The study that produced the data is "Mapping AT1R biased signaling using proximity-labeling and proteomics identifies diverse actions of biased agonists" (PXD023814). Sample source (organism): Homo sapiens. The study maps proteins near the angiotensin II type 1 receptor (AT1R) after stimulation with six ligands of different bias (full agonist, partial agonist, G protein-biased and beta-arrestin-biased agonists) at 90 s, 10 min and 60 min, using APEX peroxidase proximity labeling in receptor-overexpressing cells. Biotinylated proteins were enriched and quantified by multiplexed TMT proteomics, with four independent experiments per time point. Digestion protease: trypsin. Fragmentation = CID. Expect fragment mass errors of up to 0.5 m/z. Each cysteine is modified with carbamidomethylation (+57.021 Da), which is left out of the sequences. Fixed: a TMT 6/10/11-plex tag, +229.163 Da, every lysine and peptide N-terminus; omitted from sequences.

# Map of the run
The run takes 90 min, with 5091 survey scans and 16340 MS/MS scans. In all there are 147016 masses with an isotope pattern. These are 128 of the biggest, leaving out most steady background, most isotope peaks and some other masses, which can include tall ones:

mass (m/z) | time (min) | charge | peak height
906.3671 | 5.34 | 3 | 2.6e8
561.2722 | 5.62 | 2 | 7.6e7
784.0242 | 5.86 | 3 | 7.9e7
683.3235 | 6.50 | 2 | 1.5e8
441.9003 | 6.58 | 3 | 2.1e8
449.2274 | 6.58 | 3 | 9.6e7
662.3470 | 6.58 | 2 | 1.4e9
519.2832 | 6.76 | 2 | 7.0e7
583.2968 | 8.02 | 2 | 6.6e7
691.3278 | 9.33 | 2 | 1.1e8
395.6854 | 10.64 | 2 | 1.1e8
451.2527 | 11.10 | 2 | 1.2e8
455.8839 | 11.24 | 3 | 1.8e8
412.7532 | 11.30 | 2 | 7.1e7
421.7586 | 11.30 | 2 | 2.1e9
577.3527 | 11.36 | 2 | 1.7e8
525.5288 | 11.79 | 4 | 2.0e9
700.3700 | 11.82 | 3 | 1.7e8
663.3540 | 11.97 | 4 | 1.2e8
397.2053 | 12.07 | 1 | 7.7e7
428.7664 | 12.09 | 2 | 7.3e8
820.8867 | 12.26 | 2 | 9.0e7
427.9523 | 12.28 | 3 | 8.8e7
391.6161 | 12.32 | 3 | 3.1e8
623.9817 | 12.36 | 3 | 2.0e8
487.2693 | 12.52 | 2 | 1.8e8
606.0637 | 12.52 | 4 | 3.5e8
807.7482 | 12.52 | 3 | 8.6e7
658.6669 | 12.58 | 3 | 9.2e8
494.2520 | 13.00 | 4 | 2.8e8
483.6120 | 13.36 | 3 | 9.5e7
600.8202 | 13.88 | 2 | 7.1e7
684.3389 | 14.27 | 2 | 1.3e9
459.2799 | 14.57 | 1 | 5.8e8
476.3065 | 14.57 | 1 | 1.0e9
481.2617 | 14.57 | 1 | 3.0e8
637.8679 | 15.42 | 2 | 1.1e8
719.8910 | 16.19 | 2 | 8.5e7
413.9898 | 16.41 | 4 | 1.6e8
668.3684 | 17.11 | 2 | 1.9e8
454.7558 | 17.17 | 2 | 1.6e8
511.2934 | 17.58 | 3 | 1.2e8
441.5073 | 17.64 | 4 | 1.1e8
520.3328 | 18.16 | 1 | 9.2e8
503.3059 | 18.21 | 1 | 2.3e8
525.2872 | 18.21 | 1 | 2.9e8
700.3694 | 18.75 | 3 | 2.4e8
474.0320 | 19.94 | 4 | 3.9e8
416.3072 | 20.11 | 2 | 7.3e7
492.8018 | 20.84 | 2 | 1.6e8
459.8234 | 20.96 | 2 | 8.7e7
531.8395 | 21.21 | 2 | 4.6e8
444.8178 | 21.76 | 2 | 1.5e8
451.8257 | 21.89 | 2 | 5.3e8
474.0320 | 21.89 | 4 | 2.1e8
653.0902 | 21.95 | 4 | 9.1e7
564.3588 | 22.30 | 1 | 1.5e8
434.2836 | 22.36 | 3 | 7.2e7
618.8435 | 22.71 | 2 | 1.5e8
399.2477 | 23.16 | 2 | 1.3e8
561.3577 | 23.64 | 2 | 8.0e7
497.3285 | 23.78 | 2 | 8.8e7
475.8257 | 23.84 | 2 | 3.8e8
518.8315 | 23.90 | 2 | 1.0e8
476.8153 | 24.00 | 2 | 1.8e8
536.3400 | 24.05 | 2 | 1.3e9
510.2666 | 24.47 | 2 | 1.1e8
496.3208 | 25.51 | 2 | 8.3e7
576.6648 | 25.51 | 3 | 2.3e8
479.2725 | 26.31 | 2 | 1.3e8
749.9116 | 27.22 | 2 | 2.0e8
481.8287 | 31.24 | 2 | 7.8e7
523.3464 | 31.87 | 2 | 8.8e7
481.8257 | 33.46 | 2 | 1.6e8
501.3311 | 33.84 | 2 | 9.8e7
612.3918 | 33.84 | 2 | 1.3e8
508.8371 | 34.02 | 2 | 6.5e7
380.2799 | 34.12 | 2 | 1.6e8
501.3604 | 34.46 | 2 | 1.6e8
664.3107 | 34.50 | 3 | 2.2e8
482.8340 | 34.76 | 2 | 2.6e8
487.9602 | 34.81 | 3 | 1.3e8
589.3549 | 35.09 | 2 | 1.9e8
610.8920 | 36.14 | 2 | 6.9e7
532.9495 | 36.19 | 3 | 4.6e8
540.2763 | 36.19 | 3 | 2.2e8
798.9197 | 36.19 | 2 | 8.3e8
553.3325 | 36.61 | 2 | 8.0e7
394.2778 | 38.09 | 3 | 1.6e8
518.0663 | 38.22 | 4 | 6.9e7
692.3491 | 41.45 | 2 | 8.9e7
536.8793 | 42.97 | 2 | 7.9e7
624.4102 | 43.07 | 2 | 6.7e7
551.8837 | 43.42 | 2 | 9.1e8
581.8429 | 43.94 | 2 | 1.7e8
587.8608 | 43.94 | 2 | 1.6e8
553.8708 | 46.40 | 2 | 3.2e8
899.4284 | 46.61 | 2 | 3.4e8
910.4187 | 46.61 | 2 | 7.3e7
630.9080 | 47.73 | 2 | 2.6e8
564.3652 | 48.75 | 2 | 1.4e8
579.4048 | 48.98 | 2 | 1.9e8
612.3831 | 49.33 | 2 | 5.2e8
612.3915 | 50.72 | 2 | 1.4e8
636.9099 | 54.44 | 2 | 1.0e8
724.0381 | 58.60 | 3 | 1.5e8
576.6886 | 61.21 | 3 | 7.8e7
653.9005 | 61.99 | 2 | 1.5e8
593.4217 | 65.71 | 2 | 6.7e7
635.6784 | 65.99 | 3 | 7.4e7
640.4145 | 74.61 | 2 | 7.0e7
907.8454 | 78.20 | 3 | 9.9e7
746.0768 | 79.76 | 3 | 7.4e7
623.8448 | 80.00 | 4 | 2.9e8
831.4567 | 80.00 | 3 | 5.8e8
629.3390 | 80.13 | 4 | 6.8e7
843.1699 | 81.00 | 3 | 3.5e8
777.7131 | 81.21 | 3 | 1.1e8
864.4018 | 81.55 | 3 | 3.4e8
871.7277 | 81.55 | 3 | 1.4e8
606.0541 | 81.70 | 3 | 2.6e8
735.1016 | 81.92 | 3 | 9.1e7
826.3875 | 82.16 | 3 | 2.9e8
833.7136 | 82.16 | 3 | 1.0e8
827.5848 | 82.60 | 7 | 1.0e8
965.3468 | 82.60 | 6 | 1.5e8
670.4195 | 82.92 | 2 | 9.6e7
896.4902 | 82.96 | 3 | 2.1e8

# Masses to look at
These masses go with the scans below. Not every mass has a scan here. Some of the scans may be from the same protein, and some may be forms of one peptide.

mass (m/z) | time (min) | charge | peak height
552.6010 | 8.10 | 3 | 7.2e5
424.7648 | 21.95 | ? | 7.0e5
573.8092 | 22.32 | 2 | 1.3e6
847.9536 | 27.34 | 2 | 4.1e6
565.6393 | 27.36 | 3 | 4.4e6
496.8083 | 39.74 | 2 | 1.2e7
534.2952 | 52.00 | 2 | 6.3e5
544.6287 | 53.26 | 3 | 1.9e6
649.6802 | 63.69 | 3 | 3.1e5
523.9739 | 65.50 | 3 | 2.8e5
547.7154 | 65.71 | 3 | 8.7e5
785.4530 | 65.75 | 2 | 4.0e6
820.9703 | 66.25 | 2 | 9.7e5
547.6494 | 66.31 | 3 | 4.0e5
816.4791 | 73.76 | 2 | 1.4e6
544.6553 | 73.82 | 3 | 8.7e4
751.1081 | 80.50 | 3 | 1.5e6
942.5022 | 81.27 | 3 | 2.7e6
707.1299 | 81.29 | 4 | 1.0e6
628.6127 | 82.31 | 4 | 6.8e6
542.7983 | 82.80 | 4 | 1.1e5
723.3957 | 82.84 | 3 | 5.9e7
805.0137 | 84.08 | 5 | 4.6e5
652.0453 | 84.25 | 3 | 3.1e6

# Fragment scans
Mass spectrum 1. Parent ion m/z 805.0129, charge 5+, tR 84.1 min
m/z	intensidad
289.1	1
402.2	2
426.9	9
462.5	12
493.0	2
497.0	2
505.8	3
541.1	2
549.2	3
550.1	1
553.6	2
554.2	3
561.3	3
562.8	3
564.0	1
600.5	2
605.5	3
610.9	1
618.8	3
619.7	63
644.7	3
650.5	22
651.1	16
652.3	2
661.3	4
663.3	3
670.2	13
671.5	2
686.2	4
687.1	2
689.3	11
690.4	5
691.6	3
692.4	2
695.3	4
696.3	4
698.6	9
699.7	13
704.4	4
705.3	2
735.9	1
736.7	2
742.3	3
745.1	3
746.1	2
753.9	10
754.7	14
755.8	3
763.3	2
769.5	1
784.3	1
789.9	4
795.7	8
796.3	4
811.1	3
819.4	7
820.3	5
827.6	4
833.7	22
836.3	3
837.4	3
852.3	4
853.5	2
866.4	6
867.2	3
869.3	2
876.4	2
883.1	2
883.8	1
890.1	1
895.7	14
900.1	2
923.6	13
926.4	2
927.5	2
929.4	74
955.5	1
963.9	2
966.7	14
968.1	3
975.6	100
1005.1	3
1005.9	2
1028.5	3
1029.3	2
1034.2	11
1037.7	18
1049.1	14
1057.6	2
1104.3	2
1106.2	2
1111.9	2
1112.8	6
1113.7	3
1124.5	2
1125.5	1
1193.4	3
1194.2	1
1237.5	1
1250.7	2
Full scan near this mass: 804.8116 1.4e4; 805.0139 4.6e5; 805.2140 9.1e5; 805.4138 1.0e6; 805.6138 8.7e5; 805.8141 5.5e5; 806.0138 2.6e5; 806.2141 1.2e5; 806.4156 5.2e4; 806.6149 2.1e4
Identified fragments:
- 698.6: y13^2
- 650.5: y18^3
- 699.7: y19^3
- 1112.8: y20^2
- 561.3: b3
- 689.3: b4
- 426.9: b5^2
- 923.6: b6
- 619.7: b9^2
- 670.2: b10^2
- 462.5: b6^2 or a2
- 690.4: b4 isotope
Top hit: EMAQYASNITSVLCQFPSQQIANILDSHAATLNR, probability 0.90
From: Acetyl-CoA carboxylase 1 (ACACA, Q13085)

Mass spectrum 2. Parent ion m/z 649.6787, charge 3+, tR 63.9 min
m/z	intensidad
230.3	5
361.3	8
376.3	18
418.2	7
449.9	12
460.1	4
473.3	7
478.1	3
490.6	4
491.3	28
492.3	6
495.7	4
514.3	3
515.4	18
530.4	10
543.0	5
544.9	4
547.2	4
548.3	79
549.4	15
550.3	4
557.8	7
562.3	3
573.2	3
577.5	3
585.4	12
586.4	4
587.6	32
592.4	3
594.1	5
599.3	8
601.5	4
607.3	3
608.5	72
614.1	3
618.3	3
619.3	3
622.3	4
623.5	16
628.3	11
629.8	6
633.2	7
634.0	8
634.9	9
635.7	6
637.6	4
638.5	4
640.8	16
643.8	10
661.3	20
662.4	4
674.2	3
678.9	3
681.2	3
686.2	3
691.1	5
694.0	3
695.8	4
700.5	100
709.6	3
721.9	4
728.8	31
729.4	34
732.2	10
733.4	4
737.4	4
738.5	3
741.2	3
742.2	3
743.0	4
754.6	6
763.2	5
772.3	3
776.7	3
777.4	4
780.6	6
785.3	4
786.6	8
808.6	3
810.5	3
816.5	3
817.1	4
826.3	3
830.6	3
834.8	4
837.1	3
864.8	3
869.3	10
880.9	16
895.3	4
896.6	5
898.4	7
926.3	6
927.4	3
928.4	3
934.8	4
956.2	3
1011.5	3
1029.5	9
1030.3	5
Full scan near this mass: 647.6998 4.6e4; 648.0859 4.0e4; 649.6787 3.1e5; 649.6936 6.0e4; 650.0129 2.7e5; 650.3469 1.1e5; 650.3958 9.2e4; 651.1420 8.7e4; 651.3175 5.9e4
Identified fragments:
- 376.3: y1
- 491.3: y2
- 548.3: y3
- 661.3: y4
- 732.2: y5
- 361.3: b1
- 418.2: b2
- 898.4: b7
- 449.9: b7^2
- 1029.5: b8
- 608.5: b9^2
- 700.5: b11^2
- 728.8: b12^2
- 786.6: b13^2
- 530.4: y3-H2O
- 634.9: b10-H2O^2
- 515.4: b8^2 or b3
- 492.3: y2 isotope
- 549.4: y3 isotope
- 662.4: y4 isotope
- 733.4: y5 isotope
- 1030.3: b8 isotope
Top hit: MGPPSQAMWALGDK, probability 0.99
From: Acetyl-CoA carboxylase 1 (ACACA, Q13085)

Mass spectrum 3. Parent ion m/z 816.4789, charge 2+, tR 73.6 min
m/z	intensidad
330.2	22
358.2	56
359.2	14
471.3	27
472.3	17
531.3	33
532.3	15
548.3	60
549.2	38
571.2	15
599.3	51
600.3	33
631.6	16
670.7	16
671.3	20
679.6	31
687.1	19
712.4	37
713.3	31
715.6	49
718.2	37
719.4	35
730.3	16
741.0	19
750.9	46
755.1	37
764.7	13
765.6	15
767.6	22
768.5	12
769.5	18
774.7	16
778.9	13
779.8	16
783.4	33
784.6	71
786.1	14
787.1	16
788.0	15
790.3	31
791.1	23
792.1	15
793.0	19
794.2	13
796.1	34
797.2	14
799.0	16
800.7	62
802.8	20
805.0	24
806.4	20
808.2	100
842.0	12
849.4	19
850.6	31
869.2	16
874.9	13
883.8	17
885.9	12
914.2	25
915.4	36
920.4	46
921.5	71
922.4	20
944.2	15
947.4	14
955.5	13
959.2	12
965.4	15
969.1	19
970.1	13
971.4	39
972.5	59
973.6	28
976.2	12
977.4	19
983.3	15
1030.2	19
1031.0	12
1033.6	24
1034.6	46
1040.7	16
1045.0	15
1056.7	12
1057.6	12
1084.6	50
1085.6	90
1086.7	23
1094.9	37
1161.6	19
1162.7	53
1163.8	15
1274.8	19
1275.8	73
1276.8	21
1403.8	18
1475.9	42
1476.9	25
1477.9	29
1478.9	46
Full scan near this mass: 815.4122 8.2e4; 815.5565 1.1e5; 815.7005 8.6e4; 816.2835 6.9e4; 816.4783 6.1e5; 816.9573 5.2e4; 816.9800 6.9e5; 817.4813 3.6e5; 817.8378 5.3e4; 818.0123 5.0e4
Identified fragments:
- 548.3: y4
- 718.2: y6
- 849.4: y7
- 920.4: y8
- 1033.6: y9
- 1161.6: y10
- 1274.8: y11
- 358.2: b1
- 471.3: b2
- 599.3: b3
- 712.4: b4
- 783.4: b5
- 971.4: b7
- 1084.6: b8
- 330.2: a1
- 808.2: parent-NH3^2
- 359.2: b1 isotope
Top hit: QLQIAMGIPLYR, probability 0.99
From: Acetyl-CoA carboxylase 1 (ACACA, Q13085)

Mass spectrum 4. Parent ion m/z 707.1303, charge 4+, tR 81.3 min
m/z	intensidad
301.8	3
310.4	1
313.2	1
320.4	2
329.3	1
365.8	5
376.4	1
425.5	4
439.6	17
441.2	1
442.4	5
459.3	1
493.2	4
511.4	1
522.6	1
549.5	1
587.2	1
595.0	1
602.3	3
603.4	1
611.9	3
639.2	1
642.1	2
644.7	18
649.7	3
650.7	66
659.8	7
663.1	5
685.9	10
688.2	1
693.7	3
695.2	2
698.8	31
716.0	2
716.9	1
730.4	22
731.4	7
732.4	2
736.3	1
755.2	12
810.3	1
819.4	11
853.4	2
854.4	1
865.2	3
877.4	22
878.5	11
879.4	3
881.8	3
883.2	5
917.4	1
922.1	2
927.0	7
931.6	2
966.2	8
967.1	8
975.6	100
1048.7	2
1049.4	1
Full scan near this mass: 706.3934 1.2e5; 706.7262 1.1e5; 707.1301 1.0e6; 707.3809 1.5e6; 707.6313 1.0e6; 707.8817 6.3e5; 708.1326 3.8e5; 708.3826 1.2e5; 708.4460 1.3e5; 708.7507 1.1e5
Identified fragments:
- 663.1: y12^2
- 698.8: y13^2
- 755.2: y14^2
- 819.4: y15^2
- 883.2: y16^2
- 650.7: y18^3
- 442.4: b2
- 602.3: b3
- 730.4: b4
- 877.4: b5
- 439.6: b5^2
- 644.7: y18-H2O^3 or y18-NH3^3
- 603.4: b3 isotope
- 731.4: b4 isotope
- 878.5: b5 isotope
Top hit: VLCQFPSQQIANILDSHAATLNR, probability 0.99
From: Acetyl-CoA carboxylase 1 (ACACA, Q13085)

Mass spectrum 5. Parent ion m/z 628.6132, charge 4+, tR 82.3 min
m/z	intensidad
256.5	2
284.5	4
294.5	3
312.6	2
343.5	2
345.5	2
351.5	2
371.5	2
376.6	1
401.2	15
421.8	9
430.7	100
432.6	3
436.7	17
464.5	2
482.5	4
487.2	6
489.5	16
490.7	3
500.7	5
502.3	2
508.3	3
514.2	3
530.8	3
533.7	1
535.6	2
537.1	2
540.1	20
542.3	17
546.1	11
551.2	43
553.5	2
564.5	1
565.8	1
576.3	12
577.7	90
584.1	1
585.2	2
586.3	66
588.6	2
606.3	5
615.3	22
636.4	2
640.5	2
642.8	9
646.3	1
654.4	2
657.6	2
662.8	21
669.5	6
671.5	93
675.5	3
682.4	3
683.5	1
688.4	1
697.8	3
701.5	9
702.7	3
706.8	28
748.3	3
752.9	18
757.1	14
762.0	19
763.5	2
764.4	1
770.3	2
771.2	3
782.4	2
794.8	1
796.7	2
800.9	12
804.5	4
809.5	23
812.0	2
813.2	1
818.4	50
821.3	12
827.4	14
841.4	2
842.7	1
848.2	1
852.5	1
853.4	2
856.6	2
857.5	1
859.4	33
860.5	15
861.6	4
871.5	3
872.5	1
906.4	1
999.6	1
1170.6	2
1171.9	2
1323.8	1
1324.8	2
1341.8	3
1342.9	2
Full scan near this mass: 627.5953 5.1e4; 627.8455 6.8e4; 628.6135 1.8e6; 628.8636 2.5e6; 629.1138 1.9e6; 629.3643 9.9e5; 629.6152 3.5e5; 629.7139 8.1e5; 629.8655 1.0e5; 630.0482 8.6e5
Identified fragments:
- 489.5: y5
- 576.3: y6
- 859.4: y8
- 430.7: y8^2
- 642.8: y12^2
- 706.8: y14^2
- 757.1: y15^2
- 821.3: y16^2
- 856.6: y17^2
- 701.5: b5
- 871.5: b7
- 1171.9: b10
- 615.3: b11^2
- 1341.8: b12
- 827.4: b15^2
- 818.4: b15-H2O^2
- 490.7: y5 isotope
- 702.7: b5 isotope
- 860.5: y8 isotope
- 872.5: b7 isotope
- 1342.9: b12 isotope
Top hit: IASSIVAQTAGIPTLPWSGSGLR, probability 0.90
From: Acetyl-CoA carboxylase 1 (ACACA, Q13085)

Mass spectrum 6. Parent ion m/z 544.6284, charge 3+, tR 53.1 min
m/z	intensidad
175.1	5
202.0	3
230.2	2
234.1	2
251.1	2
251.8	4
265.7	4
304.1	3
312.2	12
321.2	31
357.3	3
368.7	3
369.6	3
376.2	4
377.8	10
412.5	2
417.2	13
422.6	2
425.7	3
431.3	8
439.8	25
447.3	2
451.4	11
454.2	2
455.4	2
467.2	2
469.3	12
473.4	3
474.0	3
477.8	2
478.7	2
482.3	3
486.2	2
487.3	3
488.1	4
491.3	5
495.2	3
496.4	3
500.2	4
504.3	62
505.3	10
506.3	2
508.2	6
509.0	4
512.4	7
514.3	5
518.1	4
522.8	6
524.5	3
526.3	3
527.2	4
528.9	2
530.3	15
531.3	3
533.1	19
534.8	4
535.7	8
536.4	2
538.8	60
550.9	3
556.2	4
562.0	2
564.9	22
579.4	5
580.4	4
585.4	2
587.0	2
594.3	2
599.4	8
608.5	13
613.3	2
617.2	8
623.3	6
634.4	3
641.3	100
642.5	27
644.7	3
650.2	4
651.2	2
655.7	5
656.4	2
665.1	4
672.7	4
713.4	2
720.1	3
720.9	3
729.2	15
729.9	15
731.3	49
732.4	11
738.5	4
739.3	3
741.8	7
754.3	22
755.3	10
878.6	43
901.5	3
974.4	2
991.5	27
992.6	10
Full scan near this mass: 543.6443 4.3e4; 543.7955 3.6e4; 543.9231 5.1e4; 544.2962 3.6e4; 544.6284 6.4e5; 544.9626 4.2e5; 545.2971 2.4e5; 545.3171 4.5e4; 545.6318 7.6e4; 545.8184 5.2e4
Identified fragments:
- 175.1: y1
- 304.1: y2
- 417.2: y3
- 504.3: y4
- 641.3: y5
- 321.2: y5^2
- 754.3: y6
- 377.8: y6^2
- 901.5: y7
- 451.4: y7^2
- 431.3: b2
- 530.3: b3
- 617.2: b4
- 731.3: b5
- 878.6: b6
- 439.8: b6^2
- 991.5: b7
- 564.9: b8^2
- 608.5: b9^2
- 729.2: b11^2
- 486.2: y4-H2O
- 623.3: y5-H2O
- 599.4: b9-H2O^2 or b4-H2O
- 538.8: parent-H2O^3
- 505.3: y4 isotope
- 531.3: b3 isotope
- 642.5: y5 isotope
- 732.4: b5 isotope
- 755.3: y6 isotope
- 992.6: b7 isotope
Top hit: NSVSNFLHSLER, probability 0.99
From: Acetyl-CoA carboxylase 1 (ACACA, Q13085)

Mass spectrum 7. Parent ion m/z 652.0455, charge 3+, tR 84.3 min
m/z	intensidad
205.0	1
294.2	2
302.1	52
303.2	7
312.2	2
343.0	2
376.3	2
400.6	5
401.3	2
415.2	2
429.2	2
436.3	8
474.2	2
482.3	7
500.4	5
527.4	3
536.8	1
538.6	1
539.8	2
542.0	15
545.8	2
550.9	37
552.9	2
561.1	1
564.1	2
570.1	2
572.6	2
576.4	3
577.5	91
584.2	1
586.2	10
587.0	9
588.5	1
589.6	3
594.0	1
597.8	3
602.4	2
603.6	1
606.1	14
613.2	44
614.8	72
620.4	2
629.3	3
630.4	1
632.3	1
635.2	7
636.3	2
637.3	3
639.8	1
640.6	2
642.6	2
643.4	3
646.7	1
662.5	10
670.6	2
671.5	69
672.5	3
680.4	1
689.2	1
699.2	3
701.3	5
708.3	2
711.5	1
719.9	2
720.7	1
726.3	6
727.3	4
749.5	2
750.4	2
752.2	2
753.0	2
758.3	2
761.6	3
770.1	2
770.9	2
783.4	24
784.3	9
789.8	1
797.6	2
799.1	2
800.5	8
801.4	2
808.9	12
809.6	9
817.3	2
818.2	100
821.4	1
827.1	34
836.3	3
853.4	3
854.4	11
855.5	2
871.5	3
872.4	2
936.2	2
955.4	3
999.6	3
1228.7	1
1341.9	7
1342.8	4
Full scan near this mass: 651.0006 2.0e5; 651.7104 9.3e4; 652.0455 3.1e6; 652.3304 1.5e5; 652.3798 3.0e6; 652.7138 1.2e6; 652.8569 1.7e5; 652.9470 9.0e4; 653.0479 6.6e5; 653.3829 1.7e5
Against scan 5, the neutral mass is about 557.31 Da lighter. Shared peaks include scan 5's b5, b7, b11^2, b12 and b15^2. Moved by the same mass: scan 5's y8 to 302.1 (y2 here).
Identified fragments:
- 302.1: y2
- 613.2: y5
- 726.3: y6
- 783.4: y7
- 854.4: y8
- 955.4: y9
- 701.3: b5
- 800.5: b6
- 871.5: b7
- 999.6: b8
- 500.4: b8^2
- 550.9: b9^2
- 586.2: b10^2
- 614.8: b11^2
- 1341.9: b12
- 671.5: b12^2
- 827.1: b15^2
- 853.4: b7-H2O
- 542.0: b9-H2O^2
- 577.5: b10-H2O^2
- 606.1: b11-H2O^2
- 662.5: b12-H2O^2
- 818.2: b15-H2O^2
- 727.3: y6 isotope
- 784.3: y7 isotope
- 801.4: b6 isotope
- 855.5: y8 isotope
- 872.4: b7 isotope
- 1342.8: b12 isotope
Top hit: IASSIVAQTAGIPTLPW, probability 0.99
From: Acetyl-CoA carboxylase 1 (ACACA, Q13085)

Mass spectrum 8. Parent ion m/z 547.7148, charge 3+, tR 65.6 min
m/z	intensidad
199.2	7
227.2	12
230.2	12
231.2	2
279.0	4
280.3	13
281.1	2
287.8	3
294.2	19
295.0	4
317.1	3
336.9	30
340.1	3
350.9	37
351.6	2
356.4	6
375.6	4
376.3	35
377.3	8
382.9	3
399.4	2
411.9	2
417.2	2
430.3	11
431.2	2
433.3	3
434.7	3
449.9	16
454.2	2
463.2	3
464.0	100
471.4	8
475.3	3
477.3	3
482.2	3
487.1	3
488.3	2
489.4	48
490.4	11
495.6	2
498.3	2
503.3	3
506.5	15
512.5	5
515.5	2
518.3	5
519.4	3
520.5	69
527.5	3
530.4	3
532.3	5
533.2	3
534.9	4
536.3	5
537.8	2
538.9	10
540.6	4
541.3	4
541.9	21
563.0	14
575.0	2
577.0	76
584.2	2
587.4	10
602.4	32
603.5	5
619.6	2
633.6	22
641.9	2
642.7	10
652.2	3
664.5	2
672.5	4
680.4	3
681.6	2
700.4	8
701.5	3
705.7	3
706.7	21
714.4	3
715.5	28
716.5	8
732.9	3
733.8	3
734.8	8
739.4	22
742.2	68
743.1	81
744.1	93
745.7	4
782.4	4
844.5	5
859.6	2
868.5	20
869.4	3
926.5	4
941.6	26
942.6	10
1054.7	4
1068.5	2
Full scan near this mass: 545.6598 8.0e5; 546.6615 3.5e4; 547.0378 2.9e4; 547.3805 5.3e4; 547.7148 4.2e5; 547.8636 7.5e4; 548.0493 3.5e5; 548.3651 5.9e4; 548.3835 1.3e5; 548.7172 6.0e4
Identified fragments:
- 376.3: y1
- 489.4: y2
- 602.4: y3
- 715.5: y4
- 844.5: y5
- 941.6: y6
- 1054.7: y7
- 587.4: b1
- 294.2: b1^2
- 700.4: b2
- 350.9: b2^2
- 464.0: b4^2
- 520.5: b5^2
- 577.0: b6^2
- 633.6: b7^2
- 672.5: a2
- 541.9: parent-H2O^3
- 377.3: y1 isotope
- 490.4: y2 isotope
- 603.5: y3 isotope
- 701.5: b2 isotope
- 716.5: y4 isotope
- 942.6: y6 isotope
Top hit: KLPELLLK, probability 0.99
From: Acetyl-CoA carboxylase 1 (ACACA, Q13085)

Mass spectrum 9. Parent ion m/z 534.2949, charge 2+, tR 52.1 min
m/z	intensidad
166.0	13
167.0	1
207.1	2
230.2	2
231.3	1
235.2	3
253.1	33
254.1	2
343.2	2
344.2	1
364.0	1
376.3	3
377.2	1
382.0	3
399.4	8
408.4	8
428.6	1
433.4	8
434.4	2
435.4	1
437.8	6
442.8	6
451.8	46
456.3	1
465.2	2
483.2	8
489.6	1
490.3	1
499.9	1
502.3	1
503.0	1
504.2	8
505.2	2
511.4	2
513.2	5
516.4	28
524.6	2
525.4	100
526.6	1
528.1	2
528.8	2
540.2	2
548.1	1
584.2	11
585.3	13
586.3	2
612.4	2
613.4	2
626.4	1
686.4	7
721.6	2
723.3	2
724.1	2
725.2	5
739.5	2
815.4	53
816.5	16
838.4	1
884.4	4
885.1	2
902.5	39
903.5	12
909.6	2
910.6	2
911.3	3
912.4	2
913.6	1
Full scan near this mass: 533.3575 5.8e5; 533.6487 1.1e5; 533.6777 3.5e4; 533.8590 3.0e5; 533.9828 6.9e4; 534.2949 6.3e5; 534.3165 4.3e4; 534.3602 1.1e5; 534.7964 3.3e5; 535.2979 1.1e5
Identified fragments:
- 166.0: y1
- 253.1: y2
- 483.2: y4
- 725.2: y6
- 585.3: b3
- 686.4: b4
- 815.4: b5
- 902.5: b6
- 235.2: y2-H2O
- 884.4: b6-H2O
- 525.4: parent-H2O^2
- 586.3: b3 isotope
- 816.5: b5 isotope
- 903.5: b6 isotope
Top hit: LLETESF, probability 0.99
From: Acetyl-CoA carboxylase 1 (ACACA, Q13085) (or a close relative)

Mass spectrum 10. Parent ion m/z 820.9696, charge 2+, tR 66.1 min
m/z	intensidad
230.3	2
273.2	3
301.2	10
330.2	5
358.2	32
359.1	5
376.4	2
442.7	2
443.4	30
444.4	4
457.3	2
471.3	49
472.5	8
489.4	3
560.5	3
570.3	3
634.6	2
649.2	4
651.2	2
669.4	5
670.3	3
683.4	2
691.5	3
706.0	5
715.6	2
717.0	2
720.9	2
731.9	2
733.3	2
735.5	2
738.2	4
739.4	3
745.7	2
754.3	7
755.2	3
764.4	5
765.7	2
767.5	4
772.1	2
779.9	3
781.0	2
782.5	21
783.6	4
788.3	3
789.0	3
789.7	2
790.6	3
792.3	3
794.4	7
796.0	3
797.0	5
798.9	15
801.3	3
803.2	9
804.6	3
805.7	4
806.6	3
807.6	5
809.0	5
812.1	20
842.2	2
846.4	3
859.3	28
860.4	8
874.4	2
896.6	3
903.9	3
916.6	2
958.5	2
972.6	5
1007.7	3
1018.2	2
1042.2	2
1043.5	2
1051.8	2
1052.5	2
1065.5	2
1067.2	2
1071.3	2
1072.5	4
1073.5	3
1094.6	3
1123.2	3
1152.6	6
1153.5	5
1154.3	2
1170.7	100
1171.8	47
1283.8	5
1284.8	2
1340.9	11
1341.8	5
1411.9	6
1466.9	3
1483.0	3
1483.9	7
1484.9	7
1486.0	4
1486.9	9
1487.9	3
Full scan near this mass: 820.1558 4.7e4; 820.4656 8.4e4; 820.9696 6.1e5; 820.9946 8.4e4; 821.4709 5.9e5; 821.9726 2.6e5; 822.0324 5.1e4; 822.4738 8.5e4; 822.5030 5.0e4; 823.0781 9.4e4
Against scan 5, this peptide measures about 870.50 Da lighter. Shared peaks include scan 5's y5 and y8. Shifted by that mass: scan 5's b10 to 301.2 (b1 here), b12 to 471.3 (b3 here).
Identified fragments:
- 489.4: y5
- 859.3: y8
- 972.6: y9
- 1170.7: y11
- 1283.8: y12
- 1340.9: y13
- 301.2: b1
- 358.2: b2
- 471.3: b3
- 669.4: b5
- 782.5: b6
- 1466.9: b13
- 764.4: b6-H2O
- 273.2: a1
- 330.2: a2
- 443.4: a3
- 812.1: parent-H2O^2
- 359.1: b2 isotope
- 472.5: b3 isotope
- 670.3: b5 isotope
- 783.6: b6 isotope
- 860.4: y8 isotope
- 1171.8: y11 isotope
- 1284.8: y12 isotope
- 1341.8: y13 isotope
Top hit: AGIPTLPWSGSGLR, probability 0.99
From: Acetyl-CoA carboxylase 1 (ACACA, Q13085)

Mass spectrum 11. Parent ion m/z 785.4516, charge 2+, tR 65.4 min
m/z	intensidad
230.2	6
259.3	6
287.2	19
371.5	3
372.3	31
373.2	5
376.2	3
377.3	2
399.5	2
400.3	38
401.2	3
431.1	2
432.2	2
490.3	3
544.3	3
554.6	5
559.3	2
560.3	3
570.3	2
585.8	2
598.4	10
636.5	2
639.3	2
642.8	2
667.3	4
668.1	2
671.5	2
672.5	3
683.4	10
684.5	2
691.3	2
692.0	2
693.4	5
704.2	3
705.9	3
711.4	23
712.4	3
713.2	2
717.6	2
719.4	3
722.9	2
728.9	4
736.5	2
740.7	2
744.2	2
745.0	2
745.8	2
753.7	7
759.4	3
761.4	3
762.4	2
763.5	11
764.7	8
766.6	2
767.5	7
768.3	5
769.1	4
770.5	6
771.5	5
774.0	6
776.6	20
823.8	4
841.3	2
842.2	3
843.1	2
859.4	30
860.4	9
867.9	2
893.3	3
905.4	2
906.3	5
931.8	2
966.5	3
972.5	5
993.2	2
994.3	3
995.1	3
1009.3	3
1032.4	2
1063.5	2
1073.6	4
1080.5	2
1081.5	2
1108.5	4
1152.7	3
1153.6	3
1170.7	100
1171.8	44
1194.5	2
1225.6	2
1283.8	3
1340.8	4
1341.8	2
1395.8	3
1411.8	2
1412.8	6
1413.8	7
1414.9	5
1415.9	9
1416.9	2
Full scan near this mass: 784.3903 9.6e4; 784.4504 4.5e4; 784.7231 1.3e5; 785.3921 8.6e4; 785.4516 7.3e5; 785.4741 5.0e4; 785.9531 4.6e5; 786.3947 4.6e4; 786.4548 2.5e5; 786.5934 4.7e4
Against scan 10, this peptide measures about 71.04 Da lighter. Shared peaks include scan 10's y8, y9, y11 and y12. Shifted by that mass: that scan's b2 to 287.2 (b1 here), b3 to 400.3 (b2 here), b5 to 598.4 (b4 here), b6 to 711.4 (b5 here), b13 to 1395.8 (b12 here).
Identified fragments:
- 859.4: y8
- 972.5: y9
- 1073.6: y10
- 1170.7: y11
- 585.8: y11^2
- 1283.8: y12
- 287.2: b1
- 400.3: b2
- 598.4: b4
- 711.4: b5
- 1225.6: b10
- 1395.8: b12
- 559.3: y6-NH3
- 1152.7: y11-H2O
- 693.4: b5-H2O
- 1063.5: b8-H2O
- 259.3: a1
- 372.3: a2
- 683.4: a5
- 776.6: parent-H2O^2
- 401.2: b2 isotope
- 712.4: b5 isotope
- 860.4: y8 isotope
- 1171.8: y11 isotope
Top hit: GIPTLPWSGSGLR, probability 0.99
From: Acetyl-CoA carboxylase 1 (ACACA, Q13085)

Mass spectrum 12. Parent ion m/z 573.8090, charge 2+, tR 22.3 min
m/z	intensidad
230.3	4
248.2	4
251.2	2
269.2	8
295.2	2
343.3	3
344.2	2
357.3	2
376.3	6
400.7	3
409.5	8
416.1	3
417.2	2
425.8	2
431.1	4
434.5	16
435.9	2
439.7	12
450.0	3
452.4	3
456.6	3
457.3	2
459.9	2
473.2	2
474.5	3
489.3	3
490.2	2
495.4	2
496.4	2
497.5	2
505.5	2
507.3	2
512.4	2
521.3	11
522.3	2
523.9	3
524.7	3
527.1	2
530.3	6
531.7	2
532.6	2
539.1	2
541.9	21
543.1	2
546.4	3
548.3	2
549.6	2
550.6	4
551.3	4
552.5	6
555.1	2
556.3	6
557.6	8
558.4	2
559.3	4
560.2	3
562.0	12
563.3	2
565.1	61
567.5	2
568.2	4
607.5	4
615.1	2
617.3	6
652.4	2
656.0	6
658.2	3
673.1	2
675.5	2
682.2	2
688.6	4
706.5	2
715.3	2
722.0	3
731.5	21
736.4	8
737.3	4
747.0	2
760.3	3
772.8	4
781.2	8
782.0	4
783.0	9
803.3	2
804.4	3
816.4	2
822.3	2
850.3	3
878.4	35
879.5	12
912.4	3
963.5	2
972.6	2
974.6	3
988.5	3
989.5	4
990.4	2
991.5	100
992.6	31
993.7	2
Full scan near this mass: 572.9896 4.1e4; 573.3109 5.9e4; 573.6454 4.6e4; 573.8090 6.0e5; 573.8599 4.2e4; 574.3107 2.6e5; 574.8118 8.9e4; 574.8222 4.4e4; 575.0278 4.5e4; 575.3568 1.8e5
Compared with scan 6, the neutral mass is about 485.26 Da lighter. Shared peaks include that scan's b5, b6 and b7. Moved by the same mass: scan 6's y6 to 269.2 (y2 here), y7 to 416.1 (y3 here).
Identified fragments:
- 269.2: y2
- 416.1: y3
- 731.5: b5
- 878.4: b6
- 991.5: b7
- 974.6: b7-NH3
- 963.5: a7
- 565.1: parent-H2O^2
- 879.5: b6 isotope
- 992.6: b7 isotope
Top hit: NSVSNFLH, probability 0.99
From: Acetyl-CoA carboxylase 1 (ACACA, Q13085)

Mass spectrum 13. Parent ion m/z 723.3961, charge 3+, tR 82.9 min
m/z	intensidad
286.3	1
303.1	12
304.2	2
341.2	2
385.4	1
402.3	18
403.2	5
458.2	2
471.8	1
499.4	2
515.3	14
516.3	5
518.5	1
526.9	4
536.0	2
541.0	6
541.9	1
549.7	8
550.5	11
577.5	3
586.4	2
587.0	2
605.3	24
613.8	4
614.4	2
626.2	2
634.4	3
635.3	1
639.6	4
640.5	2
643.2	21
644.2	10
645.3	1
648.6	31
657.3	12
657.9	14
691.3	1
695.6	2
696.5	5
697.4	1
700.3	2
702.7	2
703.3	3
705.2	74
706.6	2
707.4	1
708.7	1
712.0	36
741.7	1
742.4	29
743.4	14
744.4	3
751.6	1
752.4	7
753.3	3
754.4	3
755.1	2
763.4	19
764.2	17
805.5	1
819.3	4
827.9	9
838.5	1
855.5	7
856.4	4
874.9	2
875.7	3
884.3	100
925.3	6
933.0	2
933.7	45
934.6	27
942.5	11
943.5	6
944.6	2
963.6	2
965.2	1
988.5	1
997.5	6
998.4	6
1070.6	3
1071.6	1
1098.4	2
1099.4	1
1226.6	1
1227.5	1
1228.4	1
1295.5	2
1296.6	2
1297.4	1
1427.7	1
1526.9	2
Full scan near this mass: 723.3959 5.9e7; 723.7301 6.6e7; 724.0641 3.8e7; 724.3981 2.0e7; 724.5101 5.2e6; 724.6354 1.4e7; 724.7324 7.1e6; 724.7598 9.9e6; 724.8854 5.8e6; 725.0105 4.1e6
Identified fragments:
- 303.1: y2
- 402.3: y3
- 515.3: y4
- 742.4: y6
- 855.5: y7
- 942.5: y8
- 1070.6: y9
- 536.0: y9^2
- 458.2: b2
- 605.3: b3
- 752.4: b4
- 997.5: b6
- 549.7: b7^2
- 613.8: b8^2
- 657.3: b9^2
- 763.4: b11^2
- 884.3: b13^2
- 933.7: b14^2
- 526.9: y9-H2O^2
- 634.4: y11-H2O^2
- 1295.5: b9-H2O
- 1296.6: b9-NH3
- 648.6: b9-H2O^2
- 705.2: b10-H2O^2
- 643.2: y5 or y11^2
- 403.2: y3 isotope
- 516.3: y4 isotope
- 743.4: y6 isotope
- 753.3: b4 isotope
- 856.4: y7 isotope
- 943.5: y8 isotope
- 1071.6: y9 isotope
Top hit: EVFFMNTQSIVQLVQR, probability 0.99
From: Acetyl-CoA carboxylase 1 (ACACA, Q13085)

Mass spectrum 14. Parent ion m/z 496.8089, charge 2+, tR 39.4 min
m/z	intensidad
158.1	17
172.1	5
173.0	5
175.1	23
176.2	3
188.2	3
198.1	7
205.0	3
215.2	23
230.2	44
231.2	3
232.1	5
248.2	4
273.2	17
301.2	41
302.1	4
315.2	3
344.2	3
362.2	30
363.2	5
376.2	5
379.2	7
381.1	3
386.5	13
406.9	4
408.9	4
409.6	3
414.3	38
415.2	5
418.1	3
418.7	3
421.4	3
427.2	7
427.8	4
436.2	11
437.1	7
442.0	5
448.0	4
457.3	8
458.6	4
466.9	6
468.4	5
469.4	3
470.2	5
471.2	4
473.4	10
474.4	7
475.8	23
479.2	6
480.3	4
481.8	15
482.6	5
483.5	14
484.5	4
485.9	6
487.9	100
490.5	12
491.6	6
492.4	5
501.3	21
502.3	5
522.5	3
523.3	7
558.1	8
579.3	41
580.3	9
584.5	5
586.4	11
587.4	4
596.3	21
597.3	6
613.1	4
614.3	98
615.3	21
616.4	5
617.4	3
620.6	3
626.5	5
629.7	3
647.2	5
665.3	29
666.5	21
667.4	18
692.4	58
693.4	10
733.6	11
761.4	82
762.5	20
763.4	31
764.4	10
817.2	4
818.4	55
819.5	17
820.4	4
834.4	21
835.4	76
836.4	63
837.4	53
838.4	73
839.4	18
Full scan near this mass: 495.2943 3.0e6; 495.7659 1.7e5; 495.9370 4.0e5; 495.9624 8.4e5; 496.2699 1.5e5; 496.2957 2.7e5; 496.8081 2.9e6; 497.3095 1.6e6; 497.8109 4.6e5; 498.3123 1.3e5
Identified fragments:
- 175.1: y1
- 232.1: y2
- 379.2: y3
- 579.3: y5
- 692.4: y6
- 301.2: b1
- 414.3: b2
- 501.3: b3
- 614.3: b4
- 761.4: b5
- 818.4: b6
- 158.1: y1-NH3
- 362.2: y3-NH3
- 596.3: b4-H2O
- 273.2: a1
- 473.4: a3
- 586.4: a4
- 487.9: parent-H2O^2
- 363.2: y3-NH3 isotope
- 415.2: b2 isotope
- 502.3: b3 isotope
- 580.3: y5 isotope
- 597.3: b4-H2O isotope
- 615.3: b4 isotope
- 693.4: y6 isotope
- 762.5: b5 isotope
- 819.5: b6 isotope
Top hit: AISLFGR, probability 0.99
From: Acetyl-CoA carboxylase 1 (ACACA, Q13085)

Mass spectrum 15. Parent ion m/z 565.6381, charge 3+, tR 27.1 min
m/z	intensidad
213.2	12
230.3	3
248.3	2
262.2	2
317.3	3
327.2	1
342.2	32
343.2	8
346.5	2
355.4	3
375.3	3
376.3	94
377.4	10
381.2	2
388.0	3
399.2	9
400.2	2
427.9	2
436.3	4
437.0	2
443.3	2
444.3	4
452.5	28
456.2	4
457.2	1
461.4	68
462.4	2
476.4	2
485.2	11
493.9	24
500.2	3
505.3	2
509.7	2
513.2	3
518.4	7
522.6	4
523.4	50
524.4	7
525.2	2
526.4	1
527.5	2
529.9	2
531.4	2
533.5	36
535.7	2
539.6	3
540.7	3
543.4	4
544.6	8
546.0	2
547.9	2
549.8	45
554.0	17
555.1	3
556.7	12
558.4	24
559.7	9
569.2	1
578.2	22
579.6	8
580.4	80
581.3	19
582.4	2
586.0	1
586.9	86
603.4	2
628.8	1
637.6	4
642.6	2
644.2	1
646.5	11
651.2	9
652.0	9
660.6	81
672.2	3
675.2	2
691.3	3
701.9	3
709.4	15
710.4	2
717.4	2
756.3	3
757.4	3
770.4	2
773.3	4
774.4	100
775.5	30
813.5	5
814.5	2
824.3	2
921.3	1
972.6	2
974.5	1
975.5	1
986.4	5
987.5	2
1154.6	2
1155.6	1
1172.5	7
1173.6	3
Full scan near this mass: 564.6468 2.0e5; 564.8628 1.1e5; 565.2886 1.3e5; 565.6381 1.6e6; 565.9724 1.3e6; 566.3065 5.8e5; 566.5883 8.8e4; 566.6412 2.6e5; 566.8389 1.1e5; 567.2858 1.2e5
Identified fragments:
- 376.3: y1
- 523.4: y2
- 580.4: y3
- 709.4: y4
- 824.3: y5
- 461.4: y6^2
- 518.4: y7^2
- 444.3: b2
- 774.4: b5
- 388.0: b5^2
- 436.3: b6^2
- 986.4: b7
- 493.9: b7^2
- 558.4: b8^2
- 1172.5: b9
- 586.9: b9^2
- 452.5: y6-H2O^2
- 651.2: b10-H2O^2
- 485.2: b7-H2O^2 or b7-NH3^2
- 660.6: b10^2 or b4
- 559.7: parent-H2O^3
- 377.4: y1 isotope
- 524.4: y2 isotope
- 581.3: y3 isotope
- 710.4: y4 isotope
- 775.5: b5 isotope
- 987.5: b7 isotope
- 1173.6: b9 isotope
Top hit: ITSENPDEGFK, probability 0.99
From: Acetyl-CoA carboxylase 1 (ACACA, Q13085) (or a close relative)

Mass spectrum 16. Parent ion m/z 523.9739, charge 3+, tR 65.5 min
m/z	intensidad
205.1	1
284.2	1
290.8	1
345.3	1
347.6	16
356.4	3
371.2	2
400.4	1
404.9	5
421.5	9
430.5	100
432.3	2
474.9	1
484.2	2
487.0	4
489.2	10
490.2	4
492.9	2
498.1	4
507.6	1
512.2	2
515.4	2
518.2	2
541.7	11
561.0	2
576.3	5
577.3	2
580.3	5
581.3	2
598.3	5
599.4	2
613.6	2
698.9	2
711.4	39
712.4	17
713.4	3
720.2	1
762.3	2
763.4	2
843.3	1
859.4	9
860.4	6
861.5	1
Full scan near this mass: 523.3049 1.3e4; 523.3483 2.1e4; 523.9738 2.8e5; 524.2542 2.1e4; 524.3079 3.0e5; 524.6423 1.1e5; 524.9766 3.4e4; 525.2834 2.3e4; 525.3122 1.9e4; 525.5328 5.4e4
The same neutral mass as scan 11, in a different charge state and at about the same time. Recurring here: scan 11's b4, b5 and y8.
Identified fragments:
- 489.2: y5
- 576.3: y6
- 762.3: y7
- 859.4: y8
- 430.5: y8^2
- 487.0: y9^2
- 598.3: b4
- 711.4: b5
- 404.9: b6^2
- 541.7: b8^2
- 698.9: b12^2
- 580.3: b4-H2O
- 421.5: y8-H2O^2 or y8-NH3^2
- 490.2: y5 isotope
- 577.3: y6 isotope
- 581.3: b4-H2O isotope
- 599.4: b4 isotope
- 712.4: b5 isotope
- 860.4: y8 isotope
Top hit: GIPTLPWSGSGLR, probability 0.90
From: Acetyl-CoA carboxylase 1 (ACACA, Q13085)

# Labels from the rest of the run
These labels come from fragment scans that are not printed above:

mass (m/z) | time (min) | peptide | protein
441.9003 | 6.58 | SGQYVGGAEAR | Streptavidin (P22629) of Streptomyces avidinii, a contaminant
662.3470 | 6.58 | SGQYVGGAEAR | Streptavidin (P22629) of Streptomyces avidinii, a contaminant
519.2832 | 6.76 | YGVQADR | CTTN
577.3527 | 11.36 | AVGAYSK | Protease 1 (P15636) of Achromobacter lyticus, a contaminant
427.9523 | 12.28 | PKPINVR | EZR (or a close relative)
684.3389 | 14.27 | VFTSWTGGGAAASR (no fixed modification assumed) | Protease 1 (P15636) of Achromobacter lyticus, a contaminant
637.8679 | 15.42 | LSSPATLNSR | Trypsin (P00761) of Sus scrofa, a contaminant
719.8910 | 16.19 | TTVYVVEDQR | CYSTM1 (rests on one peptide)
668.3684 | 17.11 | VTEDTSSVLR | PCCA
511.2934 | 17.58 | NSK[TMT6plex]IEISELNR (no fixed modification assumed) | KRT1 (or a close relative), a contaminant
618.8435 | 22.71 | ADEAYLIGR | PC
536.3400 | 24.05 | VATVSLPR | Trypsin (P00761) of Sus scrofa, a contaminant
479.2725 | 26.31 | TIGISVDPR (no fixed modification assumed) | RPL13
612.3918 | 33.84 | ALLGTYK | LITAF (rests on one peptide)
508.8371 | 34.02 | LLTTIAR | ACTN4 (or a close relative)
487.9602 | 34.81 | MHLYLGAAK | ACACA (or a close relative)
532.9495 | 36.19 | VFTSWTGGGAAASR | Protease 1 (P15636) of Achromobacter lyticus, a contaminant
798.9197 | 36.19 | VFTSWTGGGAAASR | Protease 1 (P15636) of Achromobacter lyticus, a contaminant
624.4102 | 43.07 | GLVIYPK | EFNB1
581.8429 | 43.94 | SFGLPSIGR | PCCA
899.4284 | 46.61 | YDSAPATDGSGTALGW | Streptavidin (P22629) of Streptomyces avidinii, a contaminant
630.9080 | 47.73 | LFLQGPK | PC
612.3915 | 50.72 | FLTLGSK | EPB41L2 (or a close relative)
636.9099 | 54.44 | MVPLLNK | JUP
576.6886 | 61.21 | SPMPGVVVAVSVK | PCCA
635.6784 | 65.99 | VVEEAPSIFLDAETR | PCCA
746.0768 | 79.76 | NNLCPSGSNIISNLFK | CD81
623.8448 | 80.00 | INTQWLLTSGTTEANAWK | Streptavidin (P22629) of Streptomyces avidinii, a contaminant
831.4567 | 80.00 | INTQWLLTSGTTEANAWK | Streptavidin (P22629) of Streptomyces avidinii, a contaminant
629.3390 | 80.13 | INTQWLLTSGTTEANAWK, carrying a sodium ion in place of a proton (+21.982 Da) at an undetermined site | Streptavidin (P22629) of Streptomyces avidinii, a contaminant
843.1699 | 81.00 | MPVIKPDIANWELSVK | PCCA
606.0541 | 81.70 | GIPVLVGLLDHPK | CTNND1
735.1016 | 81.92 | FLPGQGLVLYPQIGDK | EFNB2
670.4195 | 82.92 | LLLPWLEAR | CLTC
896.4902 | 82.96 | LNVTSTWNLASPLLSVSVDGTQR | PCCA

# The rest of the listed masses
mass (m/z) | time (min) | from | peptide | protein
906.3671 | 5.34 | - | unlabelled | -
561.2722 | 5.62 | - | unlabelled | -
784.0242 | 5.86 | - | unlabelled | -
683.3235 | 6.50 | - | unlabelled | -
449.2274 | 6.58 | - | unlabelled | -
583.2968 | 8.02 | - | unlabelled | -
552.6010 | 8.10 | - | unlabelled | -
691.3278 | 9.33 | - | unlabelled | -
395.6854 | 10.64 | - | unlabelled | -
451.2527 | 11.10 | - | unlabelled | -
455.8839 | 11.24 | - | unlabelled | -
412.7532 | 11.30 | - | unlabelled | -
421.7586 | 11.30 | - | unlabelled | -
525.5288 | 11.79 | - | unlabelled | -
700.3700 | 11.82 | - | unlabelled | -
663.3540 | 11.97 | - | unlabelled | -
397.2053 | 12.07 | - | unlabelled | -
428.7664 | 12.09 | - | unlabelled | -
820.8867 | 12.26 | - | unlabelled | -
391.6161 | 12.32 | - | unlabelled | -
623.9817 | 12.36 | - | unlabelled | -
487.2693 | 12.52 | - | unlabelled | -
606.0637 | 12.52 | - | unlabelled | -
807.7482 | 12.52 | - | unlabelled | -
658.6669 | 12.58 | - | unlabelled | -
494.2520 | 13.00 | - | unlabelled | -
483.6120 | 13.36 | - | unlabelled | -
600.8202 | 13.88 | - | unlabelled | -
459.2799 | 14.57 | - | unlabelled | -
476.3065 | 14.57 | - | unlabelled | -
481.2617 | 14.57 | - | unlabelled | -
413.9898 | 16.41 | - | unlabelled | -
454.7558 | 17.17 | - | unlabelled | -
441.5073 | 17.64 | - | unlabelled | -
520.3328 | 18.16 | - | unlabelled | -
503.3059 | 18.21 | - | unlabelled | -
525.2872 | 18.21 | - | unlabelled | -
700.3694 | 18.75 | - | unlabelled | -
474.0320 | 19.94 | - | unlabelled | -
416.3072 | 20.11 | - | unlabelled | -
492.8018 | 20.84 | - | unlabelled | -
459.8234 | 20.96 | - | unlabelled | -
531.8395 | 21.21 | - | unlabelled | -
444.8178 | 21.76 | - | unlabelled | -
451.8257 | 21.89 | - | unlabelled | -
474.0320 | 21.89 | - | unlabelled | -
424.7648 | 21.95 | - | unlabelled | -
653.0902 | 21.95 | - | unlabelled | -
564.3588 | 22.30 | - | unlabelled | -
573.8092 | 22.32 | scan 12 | NSVSNFLH | ACACA
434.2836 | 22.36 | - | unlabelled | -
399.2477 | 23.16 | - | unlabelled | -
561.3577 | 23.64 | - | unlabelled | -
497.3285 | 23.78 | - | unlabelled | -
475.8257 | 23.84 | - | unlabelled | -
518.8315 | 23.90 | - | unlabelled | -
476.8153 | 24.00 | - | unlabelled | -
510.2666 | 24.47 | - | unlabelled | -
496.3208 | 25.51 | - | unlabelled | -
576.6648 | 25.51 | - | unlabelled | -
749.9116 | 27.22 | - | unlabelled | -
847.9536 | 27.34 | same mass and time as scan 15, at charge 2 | ITSENPDEGFK | ACACA (or a close relative)
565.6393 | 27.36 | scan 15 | ITSENPDEGFK | ACACA (or a close relative)
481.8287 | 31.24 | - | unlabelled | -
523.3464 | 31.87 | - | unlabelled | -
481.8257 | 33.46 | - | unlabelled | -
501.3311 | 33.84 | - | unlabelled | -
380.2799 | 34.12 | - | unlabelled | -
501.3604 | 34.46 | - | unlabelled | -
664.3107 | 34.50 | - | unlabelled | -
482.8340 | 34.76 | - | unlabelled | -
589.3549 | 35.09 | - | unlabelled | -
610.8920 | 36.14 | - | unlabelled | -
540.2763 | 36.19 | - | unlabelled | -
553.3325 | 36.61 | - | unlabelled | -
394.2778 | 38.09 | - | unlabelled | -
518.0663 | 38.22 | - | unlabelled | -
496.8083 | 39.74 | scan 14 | AISLFGR | ACACA
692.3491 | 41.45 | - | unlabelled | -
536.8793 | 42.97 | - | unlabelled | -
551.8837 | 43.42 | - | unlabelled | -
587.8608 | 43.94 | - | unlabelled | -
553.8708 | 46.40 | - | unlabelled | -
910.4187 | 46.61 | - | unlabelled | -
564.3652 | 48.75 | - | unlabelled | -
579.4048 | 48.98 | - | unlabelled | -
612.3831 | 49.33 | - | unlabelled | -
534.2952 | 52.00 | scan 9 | LLETESF | ACACA (or a close relative)
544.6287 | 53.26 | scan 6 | NSVSNFLHSLER | ACACA
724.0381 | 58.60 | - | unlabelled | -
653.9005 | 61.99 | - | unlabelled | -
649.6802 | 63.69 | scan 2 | MGPPSQAMWALGDK | ACACA
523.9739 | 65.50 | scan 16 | GIPTLPWSGSGLR | ACACA
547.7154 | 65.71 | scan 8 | KLPELLLK | ACACA
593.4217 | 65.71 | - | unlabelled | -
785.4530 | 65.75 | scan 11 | GIPTLPWSGSGLR | ACACA
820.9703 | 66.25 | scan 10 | AGIPTLPWSGSGLR | ACACA
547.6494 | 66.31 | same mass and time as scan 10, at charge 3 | AGIPTLPWSGSGLR | ACACA
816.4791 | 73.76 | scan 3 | QLQIAMGIPLYR | ACACA
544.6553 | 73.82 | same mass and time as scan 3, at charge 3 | QLQIAMGIPLYR | ACACA
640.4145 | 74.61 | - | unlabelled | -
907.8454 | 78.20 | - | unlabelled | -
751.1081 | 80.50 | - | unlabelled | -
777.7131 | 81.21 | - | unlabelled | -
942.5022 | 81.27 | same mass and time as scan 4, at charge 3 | VLCQFPSQQIANILDSHAATLNR | ACACA
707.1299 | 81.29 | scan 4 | VLCQFPSQQIANILDSHAATLNR | ACACA
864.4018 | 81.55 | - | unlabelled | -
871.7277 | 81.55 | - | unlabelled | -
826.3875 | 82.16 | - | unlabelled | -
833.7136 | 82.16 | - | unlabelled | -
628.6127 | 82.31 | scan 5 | IASSIVAQTAGIPTLPWSGSGLR | ACACA
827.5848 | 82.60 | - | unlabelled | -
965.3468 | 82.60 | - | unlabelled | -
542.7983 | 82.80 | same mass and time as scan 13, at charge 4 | EVFFMNTQSIVQLVQR | ACACA
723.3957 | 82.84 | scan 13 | EVFFMNTQSIVQLVQR | ACACA
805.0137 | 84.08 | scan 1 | EMAQYASNITSVLCQFPSQQIANILDSHAATLNR | ACACA
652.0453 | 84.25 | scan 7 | IASSIVAQTAGIPTLPW | ACACA

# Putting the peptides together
- Scans 1, 2, 3, 4, 5, 6, 7, 8, 9, 10, 11, 12, 13, 14, 15 and 16: 15 peptides of Acetyl-CoA carboxylase 1 (ACACA, Q13085). These scans cover residues 217-224, 230-266, 370-376, 461-472, 510-520, 597-603, 646-657, 921-954 and 959-974 of its 2346 residues. 2 of the peptides could also come from a close relative.